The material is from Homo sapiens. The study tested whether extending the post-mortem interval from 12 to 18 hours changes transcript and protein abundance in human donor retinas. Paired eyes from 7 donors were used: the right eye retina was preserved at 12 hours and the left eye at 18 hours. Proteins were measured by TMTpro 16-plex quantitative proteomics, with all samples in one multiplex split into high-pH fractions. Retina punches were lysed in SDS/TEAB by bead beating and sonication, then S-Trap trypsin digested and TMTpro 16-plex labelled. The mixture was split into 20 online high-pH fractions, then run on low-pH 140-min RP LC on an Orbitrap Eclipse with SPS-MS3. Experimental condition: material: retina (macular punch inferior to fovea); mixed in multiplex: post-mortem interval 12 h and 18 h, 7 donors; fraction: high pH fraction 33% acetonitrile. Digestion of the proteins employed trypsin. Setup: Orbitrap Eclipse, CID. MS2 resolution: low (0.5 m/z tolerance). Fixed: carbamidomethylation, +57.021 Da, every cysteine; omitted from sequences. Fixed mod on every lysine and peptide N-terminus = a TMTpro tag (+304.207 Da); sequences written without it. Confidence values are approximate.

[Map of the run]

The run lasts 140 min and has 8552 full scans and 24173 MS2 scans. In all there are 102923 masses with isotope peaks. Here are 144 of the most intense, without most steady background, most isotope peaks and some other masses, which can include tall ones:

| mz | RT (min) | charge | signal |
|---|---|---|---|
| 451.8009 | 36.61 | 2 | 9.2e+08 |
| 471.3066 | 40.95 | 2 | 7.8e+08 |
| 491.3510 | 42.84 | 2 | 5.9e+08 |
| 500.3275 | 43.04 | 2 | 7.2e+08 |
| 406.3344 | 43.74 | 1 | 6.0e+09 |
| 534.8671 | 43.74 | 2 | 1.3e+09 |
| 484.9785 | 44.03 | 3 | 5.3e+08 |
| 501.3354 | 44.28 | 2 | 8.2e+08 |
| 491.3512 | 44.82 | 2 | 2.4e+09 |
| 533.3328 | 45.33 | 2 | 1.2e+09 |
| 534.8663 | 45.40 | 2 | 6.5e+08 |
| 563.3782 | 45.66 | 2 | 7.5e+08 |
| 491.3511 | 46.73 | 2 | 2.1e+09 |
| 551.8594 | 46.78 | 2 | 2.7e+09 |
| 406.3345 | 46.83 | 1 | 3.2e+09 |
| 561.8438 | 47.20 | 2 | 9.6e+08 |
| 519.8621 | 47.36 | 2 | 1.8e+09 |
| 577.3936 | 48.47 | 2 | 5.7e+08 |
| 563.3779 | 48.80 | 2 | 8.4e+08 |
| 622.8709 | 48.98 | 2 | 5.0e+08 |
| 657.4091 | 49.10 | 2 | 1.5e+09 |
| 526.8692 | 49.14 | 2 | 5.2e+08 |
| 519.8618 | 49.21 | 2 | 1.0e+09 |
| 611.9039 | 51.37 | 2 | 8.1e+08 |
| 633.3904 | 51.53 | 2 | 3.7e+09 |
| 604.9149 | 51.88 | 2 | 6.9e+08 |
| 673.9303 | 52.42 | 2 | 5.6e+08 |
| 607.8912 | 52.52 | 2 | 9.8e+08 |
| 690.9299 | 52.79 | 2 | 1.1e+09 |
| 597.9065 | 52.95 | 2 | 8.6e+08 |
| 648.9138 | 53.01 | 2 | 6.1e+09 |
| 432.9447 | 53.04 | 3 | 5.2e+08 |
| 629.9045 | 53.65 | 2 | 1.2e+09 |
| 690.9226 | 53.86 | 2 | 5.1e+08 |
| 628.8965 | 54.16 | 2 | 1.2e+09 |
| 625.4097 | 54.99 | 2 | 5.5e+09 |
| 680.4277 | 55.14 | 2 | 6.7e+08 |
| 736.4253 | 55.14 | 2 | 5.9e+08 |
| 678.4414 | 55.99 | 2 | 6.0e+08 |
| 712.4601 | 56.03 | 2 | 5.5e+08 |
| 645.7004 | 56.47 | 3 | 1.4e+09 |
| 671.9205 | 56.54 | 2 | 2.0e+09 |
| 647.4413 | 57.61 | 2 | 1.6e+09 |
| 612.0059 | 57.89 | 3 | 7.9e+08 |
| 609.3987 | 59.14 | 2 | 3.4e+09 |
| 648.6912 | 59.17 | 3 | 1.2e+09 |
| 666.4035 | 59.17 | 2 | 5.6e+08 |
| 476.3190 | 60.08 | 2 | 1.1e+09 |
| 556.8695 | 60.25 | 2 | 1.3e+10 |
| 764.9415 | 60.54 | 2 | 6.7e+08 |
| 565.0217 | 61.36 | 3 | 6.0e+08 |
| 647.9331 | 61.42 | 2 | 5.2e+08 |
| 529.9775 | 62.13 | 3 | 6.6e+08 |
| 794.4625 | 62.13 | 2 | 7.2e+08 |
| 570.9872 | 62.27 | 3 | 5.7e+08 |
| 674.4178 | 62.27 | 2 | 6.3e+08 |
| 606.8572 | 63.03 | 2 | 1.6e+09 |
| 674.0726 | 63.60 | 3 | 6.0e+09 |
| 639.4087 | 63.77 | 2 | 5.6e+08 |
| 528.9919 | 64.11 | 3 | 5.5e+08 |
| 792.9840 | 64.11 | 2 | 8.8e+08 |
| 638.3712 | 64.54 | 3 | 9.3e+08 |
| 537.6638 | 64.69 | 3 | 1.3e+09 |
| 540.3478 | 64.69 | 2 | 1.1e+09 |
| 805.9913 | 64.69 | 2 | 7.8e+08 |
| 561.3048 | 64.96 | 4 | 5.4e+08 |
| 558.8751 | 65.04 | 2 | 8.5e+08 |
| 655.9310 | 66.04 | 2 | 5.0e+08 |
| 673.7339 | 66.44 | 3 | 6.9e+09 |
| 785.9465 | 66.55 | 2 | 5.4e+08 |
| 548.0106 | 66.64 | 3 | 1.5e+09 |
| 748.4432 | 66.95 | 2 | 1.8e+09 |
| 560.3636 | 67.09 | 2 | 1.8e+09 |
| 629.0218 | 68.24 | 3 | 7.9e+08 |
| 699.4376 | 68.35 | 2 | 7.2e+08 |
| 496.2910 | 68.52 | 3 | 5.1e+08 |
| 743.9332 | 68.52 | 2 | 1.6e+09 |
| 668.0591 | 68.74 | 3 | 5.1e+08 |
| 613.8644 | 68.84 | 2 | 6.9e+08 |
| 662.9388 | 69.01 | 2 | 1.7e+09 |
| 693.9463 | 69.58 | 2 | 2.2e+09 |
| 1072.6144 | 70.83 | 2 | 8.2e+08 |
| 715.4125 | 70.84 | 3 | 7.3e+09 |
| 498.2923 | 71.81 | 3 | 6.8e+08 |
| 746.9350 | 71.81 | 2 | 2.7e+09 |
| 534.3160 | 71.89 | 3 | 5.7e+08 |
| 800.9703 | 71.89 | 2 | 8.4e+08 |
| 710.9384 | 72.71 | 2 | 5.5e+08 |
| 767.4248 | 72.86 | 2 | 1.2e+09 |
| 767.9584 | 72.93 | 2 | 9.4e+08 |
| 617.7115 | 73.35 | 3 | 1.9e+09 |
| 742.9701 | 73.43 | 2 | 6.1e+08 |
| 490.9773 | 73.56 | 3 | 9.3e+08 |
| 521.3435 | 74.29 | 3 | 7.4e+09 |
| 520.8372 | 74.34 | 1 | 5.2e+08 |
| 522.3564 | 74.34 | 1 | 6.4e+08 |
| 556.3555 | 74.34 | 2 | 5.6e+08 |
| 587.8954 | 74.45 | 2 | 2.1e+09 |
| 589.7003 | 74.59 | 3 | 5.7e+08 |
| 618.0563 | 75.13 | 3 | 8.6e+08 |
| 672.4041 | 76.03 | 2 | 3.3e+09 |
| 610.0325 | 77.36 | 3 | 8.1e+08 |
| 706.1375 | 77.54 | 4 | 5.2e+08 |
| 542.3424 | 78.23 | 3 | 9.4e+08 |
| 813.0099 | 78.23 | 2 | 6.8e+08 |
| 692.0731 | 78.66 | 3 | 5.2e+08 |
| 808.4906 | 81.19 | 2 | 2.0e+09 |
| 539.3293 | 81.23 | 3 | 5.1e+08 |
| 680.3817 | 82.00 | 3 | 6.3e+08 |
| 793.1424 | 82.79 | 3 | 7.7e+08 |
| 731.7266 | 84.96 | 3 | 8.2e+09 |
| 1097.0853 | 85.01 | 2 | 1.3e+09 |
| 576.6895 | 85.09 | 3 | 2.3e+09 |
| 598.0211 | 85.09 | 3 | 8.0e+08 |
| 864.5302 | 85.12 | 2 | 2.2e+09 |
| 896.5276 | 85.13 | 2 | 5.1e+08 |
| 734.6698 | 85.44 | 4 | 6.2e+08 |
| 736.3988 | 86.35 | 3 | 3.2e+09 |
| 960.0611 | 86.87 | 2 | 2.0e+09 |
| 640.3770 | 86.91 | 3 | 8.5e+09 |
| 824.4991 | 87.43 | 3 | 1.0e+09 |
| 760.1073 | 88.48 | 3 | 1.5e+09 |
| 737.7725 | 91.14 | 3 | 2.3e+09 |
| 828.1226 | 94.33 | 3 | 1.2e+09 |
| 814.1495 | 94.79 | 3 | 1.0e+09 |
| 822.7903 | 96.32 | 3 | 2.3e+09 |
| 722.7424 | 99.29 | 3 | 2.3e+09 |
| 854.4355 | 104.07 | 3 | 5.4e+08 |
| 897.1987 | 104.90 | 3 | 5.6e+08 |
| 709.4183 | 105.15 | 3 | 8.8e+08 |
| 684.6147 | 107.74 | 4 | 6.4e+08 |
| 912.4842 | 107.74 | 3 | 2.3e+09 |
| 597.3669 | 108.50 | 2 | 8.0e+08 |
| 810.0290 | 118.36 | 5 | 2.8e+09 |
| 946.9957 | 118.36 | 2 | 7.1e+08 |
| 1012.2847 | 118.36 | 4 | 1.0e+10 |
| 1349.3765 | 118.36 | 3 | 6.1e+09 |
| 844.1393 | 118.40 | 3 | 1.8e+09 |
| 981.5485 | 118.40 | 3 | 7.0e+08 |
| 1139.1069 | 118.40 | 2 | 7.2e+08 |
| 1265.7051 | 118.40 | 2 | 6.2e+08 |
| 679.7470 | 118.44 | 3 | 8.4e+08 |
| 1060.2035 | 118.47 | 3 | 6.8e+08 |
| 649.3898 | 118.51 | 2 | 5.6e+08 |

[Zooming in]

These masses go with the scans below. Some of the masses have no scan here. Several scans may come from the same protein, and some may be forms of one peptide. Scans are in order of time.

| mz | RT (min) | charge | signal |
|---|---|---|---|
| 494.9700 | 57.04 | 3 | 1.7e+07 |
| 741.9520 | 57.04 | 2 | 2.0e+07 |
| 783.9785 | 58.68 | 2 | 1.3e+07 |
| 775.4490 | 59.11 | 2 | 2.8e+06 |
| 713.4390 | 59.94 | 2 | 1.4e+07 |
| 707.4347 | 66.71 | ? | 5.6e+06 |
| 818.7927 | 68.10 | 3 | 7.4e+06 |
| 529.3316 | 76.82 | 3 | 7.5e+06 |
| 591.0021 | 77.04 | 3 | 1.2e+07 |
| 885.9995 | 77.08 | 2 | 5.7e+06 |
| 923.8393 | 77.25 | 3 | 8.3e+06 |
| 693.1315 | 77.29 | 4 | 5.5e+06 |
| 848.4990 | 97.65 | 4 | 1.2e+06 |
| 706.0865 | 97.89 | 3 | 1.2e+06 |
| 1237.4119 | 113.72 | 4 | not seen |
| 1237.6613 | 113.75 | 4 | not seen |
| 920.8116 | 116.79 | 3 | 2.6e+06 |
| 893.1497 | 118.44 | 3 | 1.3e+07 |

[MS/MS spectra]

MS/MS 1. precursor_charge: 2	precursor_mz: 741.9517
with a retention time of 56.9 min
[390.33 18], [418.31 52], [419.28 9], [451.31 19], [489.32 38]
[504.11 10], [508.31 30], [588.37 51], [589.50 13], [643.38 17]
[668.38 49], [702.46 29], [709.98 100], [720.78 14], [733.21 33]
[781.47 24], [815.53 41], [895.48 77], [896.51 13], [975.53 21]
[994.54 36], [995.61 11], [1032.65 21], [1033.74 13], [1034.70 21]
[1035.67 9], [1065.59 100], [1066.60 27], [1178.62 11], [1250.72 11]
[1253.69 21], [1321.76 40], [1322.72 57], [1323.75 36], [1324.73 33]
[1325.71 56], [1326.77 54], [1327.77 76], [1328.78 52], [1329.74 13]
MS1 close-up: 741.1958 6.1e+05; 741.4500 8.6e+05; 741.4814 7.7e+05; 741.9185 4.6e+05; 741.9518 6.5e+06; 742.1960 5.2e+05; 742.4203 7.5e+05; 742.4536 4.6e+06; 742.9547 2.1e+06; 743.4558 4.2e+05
Candidates, best first:
  IAVNLCGK	0.99
Protein: Neural cell adhesion molecule 1 (NCAM1, P13591)
Annotation: y1 451.31; y2 508.31; y3 668.38; y4 781.47; y5 895.48; y6 994.54; y7 1065.59; b1 418.31; b2 489.32; b3 588.37; b4 702.46; b5 815.53; b6 975.53; b7 1032.65; a1 390.33; precursor-H2O(2+) 733.21; b1 13C 419.28; b3 13C 589.50; y5 13C 896.51; y6 13C 995.61; b7 13C 1033.74; y7 13C 1066.60

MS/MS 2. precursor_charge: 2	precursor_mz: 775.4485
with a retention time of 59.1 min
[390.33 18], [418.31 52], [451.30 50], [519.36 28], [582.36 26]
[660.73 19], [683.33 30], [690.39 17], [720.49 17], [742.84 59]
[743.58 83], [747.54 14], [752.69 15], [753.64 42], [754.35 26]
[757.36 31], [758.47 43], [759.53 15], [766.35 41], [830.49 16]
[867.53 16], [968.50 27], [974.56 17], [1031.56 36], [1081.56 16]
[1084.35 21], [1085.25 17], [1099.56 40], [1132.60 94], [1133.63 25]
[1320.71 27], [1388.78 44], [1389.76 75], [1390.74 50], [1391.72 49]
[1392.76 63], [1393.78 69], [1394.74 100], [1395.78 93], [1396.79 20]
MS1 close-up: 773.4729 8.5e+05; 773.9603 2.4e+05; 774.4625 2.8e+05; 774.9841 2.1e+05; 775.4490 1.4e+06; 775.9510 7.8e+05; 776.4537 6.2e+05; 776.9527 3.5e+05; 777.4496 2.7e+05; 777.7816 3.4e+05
Candidates, best first:
  LTGGSFTMK	0.99
Protein: PH-interacting protein (PHIP, Q8WWQ0)
Annotation: y1 451.30; y2 582.36; y3 683.33; y4 830.49; y6 974.56; y7 1031.56; y8 1132.60; b1 418.31; b2 519.36; b5 720.49; b6 867.53; b7 968.50; b8 1099.56; b8-H2O 1081.56; a1 390.33; precursor-H2O(2+) 766.35; y8 13C 1133.63

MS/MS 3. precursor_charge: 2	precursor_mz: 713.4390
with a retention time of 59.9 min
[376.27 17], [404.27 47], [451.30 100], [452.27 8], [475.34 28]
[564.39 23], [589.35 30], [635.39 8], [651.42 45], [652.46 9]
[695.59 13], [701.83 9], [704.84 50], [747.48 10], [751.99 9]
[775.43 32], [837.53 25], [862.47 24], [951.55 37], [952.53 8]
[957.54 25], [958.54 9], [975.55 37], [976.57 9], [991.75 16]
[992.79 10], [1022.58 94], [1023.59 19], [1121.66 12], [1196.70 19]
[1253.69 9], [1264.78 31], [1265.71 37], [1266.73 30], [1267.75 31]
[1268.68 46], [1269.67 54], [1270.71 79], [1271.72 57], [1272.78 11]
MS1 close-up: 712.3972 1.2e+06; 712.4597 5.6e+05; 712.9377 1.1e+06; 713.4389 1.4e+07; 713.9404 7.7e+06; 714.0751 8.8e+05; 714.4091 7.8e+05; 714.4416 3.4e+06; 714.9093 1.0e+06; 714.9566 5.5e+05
Candidates, best first:
  VANWSIK	0.99
Protein: Retinal-specific phospholipid-transporting ATPase ABCA4 (ABCA4, P78363)
Annotation: y1 451.30; y2 564.39; y3 651.42; y4 837.53; y5 951.55; y6 1022.58; b1 404.27; b2 475.34; b3 589.35; b4 775.43; b5 862.47; b6 975.55; b6-H2O 957.54; a1 376.27; a4 747.48; precursor-H2O(2+) 704.84; y1 13C 452.27; y3 13C 652.46; y5 13C 952.53; b6 13C 976.57; y6 13C 1023.59

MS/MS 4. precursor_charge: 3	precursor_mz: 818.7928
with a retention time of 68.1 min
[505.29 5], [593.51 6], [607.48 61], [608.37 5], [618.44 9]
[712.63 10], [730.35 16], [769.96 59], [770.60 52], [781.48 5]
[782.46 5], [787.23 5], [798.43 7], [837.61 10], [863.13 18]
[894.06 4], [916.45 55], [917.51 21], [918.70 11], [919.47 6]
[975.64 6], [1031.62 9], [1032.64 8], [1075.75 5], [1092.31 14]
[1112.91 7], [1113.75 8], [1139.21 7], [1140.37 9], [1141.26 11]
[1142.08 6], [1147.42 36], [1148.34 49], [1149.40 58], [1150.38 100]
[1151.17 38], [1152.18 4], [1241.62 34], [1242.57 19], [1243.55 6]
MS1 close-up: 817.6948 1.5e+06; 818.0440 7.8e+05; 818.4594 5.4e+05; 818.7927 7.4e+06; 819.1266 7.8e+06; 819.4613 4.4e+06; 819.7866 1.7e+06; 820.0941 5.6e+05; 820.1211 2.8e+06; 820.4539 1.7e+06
Candidates, best first:
  SLIYKPLDGEWGTNPR	0.99
Protein: PH-interacting protein (PHIP, Q8WWQ0)
Annotation: y6 730.35; y8 916.45; y9 1031.62; y11 1241.62; y12(2+) 837.61; b2 505.29; b3 618.44; b4 781.48; b5(2+) 607.48; b7(2+) 712.63; b8(2+) 769.96; b9(2+) 798.43; b10(2+) 863.13; b14(2+) 1092.31; y8 13C 917.51; y11 13C 1242.57

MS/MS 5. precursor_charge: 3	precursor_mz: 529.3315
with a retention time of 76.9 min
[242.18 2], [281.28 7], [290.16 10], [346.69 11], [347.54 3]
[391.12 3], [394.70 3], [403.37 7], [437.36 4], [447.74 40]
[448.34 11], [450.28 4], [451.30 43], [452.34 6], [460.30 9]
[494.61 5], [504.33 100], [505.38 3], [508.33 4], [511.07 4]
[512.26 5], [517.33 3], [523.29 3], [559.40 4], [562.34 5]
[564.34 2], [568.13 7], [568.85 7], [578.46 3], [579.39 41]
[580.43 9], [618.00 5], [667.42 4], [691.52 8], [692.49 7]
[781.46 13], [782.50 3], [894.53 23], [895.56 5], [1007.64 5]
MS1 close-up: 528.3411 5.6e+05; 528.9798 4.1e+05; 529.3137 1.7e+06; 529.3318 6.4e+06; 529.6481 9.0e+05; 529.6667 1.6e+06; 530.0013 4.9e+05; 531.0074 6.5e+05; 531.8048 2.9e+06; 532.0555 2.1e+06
Candidates, best first:
  EFSILLQK	0.60
  FLESLLQK	0.25
Annotation under the best match: y1 451.30; y2 579.39; y2(2+) 290.16; y3(2+) 346.69; y4(2+) 403.37; y5(2+) 460.30; b4 781.46; b5 894.53; b5(2+) 447.74; b6 1007.64; b6(2+) 504.33; y2-NH3 562.34; b7-H2O(2+) 559.40; y1 13C 452.34; y2 13C 580.43; b4 13C 782.50; b5 13C 895.56

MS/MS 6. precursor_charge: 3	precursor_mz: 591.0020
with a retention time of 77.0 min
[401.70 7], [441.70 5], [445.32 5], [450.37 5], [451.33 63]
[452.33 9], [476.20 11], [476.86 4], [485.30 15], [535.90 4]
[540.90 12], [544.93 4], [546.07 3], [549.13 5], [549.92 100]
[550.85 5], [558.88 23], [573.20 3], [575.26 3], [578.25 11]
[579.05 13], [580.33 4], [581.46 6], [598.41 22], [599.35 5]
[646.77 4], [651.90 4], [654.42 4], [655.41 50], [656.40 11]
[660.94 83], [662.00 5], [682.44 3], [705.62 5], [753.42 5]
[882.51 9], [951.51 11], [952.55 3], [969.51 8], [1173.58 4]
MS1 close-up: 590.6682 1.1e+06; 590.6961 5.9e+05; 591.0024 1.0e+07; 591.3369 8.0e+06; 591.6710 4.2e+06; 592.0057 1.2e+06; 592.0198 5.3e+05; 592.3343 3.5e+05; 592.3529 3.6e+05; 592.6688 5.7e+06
Candidates, best first:
  YLTAESFGFK	0.99
Protein: Fascin-2 (FSCN2, O14926)
Annotation: y1 451.33; y2 598.41; y3 655.41; y5(2+) 445.32; b3 682.44; b4 753.42; b5 882.51; b5(2+) 441.70; b6 969.51; b6(2+) 485.30; b7(2+) 558.88; b8 1173.58; b9(2+) 660.94; y2-H2O 580.33; b6-H2O 951.51; b6-H2O(2+) 476.20; b7-H2O(2+) 549.92; b8-H2O(2+) 578.25; a3 654.42; y1 13C 452.33; y2 13C 599.35; y3 13C 656.40; b6-H2O 13C 952.55

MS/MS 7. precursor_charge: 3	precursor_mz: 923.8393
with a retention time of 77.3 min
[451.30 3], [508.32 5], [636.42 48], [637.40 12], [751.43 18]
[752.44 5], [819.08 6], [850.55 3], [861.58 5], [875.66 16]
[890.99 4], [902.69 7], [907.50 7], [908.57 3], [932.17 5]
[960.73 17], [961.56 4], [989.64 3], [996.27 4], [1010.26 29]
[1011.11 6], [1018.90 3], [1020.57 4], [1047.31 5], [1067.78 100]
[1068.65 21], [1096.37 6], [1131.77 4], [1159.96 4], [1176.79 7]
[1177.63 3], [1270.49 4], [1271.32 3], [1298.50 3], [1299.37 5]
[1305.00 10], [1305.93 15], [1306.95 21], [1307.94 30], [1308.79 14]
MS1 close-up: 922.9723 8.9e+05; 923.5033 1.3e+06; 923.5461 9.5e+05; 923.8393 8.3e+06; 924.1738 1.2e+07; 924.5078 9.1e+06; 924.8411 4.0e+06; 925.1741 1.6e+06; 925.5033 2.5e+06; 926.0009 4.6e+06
Candidates, best first:
  LCVGVRPGECFGLLGVN[+0.9840]GAGK	0.95
Protein: Retinal-specific phospholipid-transporting ATPase ABCA4 (ABCA4, P78363)
Annotation: y1 451.30; y2 508.32; y4 636.42; y5 751.43; y6 850.55; y7 907.50; y8 1020.57; y15(2+) 890.99; y18(2+) 1047.31; y20(2+) 1176.79; b6 989.64; b12(2+) 819.08; b13(2+) 875.66; b14(2+) 932.17; b15(2+) 960.73; b16(2+) 1010.26; b17(2+) 1067.78; b19(2+) 1131.77; y4 13C 637.40; y5 13C 752.44; y7 13C 908.57

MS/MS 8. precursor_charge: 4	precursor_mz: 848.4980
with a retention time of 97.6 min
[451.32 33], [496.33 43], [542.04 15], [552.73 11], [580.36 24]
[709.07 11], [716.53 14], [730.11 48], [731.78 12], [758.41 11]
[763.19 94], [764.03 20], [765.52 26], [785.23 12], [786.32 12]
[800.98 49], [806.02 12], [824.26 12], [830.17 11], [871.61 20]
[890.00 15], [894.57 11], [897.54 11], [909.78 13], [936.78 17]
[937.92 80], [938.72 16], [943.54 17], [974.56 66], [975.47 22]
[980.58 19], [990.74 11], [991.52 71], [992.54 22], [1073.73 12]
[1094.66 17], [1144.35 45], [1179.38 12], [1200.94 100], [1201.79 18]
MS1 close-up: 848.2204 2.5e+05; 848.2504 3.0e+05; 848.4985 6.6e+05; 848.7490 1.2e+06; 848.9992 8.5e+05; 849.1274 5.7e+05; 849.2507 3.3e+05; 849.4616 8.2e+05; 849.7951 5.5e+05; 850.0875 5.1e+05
Candidates, best first:
  LGLLGLPAPKN[+0.9840]DFEIVLPENAEK	0.85
Protein: Cell division cycle 5-like protein (CDC5L, Q99459)
Annotation: y1 451.32; y2 580.36; y4 765.52; y5 894.57; y6 991.52; y6(2+) 496.33; y19(3+) 897.54; b5 758.41; b6 871.61; b10(2+) 785.23; b15(2+) 1094.66; b16(2+) 1144.35; b17(2+) 1200.94; y6-NH3 974.56; y6-NH3 13C 975.47; y6 13C 992.54

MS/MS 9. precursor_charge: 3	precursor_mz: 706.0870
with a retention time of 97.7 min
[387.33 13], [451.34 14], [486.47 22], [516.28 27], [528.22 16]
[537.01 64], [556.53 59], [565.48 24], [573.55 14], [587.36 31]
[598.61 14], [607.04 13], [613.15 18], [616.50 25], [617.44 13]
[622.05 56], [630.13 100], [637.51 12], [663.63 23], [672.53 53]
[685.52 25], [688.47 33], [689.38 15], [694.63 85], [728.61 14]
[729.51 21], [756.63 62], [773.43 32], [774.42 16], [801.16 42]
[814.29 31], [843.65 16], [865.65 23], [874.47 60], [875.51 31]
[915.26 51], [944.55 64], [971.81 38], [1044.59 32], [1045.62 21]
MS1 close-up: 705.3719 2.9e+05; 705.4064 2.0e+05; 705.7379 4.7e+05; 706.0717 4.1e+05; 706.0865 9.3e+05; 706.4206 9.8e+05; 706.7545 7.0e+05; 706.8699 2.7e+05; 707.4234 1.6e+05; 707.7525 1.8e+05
Candidates, best first:
  VLVLNQTGITWAEVLR	0.99
Protein: Tubulin-specific chaperone E (TBCE, Q15813)
Annotation: y4 516.28; y5 587.36; y6 773.43; y7 874.47; y9 1044.59; y10(2+) 573.55; y11(2+) 637.51; y12(2+) 694.63; b3 616.50; b4 729.51; b5 843.65; b8(2+) 565.48; b9(2+) 622.05; b10(2+) 672.53; b12(2+) 801.16; b13(2+) 865.65; b14(2+) 915.26; b15(2+) 971.81; y12-H2O(2+) 685.52; b8-H2O(2+) 556.53; b10-H2O(2+) 663.63; b11-H2O(2+) 756.63; y3 or y6(2+) 387.33; b3 13C 617.44; y6 13C 774.42; y7 13C 875.51; y9 13C 1045.62

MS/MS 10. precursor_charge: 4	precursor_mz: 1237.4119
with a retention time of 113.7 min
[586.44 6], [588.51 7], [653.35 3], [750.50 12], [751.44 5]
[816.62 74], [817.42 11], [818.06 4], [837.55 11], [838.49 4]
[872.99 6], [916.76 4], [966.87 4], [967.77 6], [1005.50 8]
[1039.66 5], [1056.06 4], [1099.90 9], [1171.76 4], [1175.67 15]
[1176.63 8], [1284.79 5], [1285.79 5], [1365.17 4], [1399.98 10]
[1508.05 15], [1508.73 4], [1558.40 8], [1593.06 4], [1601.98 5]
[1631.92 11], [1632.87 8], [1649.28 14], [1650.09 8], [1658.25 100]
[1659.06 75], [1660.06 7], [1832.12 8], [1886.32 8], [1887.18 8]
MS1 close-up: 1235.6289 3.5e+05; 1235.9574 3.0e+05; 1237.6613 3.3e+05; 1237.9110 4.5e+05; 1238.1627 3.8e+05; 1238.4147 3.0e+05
Candidates, best first:
  EGPFPLILLPQFGGYWIEGTNHEITSIPETEPLQSPTTK via the M+1 peak	0.65
  EGPFPLILLPQFGGYWIEGTN[+0.9840]HEITSIPETEPLQSPTTK	0.20
Protein: Rap1 GTPase-activating protein 1 (RAP1GAP, P47736)
Annotation under the best match: y4 750.50; y5 837.55; y8 1175.67; y12 1631.92; y12(2+) 816.62; y13(2+) 872.99; y14 1832.12; y14(2+) 916.76; b8 1171.76; b8(2+) 586.44; b9 1284.79; b27(2+) 1658.25; b31(2+) 1886.32; b27-H2O(2+) or b27-NH3(2+) 1649.28; y4 13C 751.44; y5 13C 838.49; y8 13C 1176.63; b9 13C 1285.79; y12 13C 1632.87

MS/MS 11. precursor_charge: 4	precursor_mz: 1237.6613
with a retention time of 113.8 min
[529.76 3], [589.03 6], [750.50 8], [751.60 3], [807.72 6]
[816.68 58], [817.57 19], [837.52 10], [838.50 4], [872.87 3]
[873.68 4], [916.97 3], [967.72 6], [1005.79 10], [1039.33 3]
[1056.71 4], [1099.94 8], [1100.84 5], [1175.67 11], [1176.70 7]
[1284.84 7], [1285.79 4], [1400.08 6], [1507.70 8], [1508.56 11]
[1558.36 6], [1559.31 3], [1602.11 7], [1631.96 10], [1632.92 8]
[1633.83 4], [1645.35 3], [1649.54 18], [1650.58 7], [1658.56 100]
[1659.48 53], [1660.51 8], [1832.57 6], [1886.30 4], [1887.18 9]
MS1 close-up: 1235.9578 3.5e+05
Candidates, best first:
  EGPFPLILLPQFGGYWIEGTNHEITSIPETEPLQSPTTK via the M+2 peak	0.55
Protein: Rap1 GTPase-activating protein 1 (RAP1GAP, P47736), if the peptide is right
Annotation: y4 750.50; y5 837.52; y8 1175.67; y12 1631.96; y12(2+) 816.68; y27(2+) 1645.35; b9 1284.84; b24(2+) 1507.70; y4 13C 751.60; y5 13C 838.50; y8 13C 1176.70; b9 13C 1285.79; y12 13C 1632.92

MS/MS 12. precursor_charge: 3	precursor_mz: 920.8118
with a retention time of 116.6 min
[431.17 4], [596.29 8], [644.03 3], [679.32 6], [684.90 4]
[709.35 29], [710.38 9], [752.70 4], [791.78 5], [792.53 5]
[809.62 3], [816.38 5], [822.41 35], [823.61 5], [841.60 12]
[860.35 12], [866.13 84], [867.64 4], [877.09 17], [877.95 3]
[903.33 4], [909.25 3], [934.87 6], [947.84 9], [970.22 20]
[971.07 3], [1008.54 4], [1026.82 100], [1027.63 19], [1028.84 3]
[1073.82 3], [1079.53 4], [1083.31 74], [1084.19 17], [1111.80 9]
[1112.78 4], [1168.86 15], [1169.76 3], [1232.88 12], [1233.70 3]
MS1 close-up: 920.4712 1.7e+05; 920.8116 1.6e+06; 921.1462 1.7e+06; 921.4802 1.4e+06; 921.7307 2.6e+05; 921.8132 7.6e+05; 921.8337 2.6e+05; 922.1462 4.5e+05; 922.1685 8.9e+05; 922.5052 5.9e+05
Candidates, best first:
  LLEMNLMHAPQVADAILGNQMF	0.99
Protein: Clathrin heavy chain 1 (CLTC, Q00610)
Annotation: y5 596.29; y6 709.35; y7 822.41; y9 1008.54; y10 1079.53; b8(2+) 644.03; b12(2+) 841.60; b13(2+) 877.09; b15(2+) 970.22; b16(2+) 1026.82; b17(2+) 1083.31; b18(2+) 1111.80; b19(2+) 1168.86; b20(2+) 1232.88; y6 13C 710.38

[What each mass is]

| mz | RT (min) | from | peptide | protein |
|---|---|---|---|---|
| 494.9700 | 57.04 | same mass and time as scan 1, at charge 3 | IAVNLCGK | NCAM1 |
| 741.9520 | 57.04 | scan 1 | IAVNLCGK | NCAM1 |
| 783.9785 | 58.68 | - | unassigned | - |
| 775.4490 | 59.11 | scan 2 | LTGGSFTMK | PHIP |
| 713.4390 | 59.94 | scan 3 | VANWSIK | ABCA4 |
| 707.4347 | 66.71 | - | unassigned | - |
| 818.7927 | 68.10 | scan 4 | SLIYKPLDGEWGTNPR | PHIP |
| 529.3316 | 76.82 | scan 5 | EFSILLQK (uncertain) | - |
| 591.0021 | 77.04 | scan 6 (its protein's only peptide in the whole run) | YLTAESFGFK | FSCN2 (rests on one peptide) |
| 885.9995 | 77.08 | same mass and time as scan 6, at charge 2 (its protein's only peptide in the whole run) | YLTAESFGFK | FSCN2 (rests on one peptide) |
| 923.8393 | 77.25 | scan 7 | LCVGVRPGECFGLLGVN[+0.9840]GAGK | ABCA4 |
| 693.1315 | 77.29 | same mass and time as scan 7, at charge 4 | LCVGVRPGECFGLLGVN[+0.9840]GAGK | ABCA4 |
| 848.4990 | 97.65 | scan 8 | LGLLGLPAPKN[+0.9840]DFEIVLPENAEK | CDC5L |
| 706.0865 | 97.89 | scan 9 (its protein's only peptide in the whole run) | VLVLNQTGITWAEVLR | TBCE (rests on one peptide) |
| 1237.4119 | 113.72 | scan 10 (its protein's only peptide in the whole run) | EGPFPLILLPQFGGYWIEGTNHEITSIPETEPLQSPTTK via the M+1 peak (uncertain) | RAP1GAP (rests on one peptide) |
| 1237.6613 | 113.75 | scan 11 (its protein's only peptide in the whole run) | EGPFPLILLPQFGGYWIEGTNHEITSIPETEPLQSPTTK via the M+2 peak (uncertain) | RAP1GAP, if the peptide is right (rests on one peptide) |
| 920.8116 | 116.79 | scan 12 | LLEMNLMHAPQVADAILGNQMF | CLTC |
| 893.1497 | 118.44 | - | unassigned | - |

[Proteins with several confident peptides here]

- Scans 2 and 4: 2 peptides of PH-interacting protein (PHIP, Q8WWQ0). These scans cover residues 1033-1041 and 1146-1161 of its 1821 residues.
- Scans 3 and 7: 2 peptides of Retinal-specific phospholipid-transporting ATPase ABCA4 (ABCA4, P78363). These scans cover residues 1958-1978 and 2050-2056 of its 2273 residues.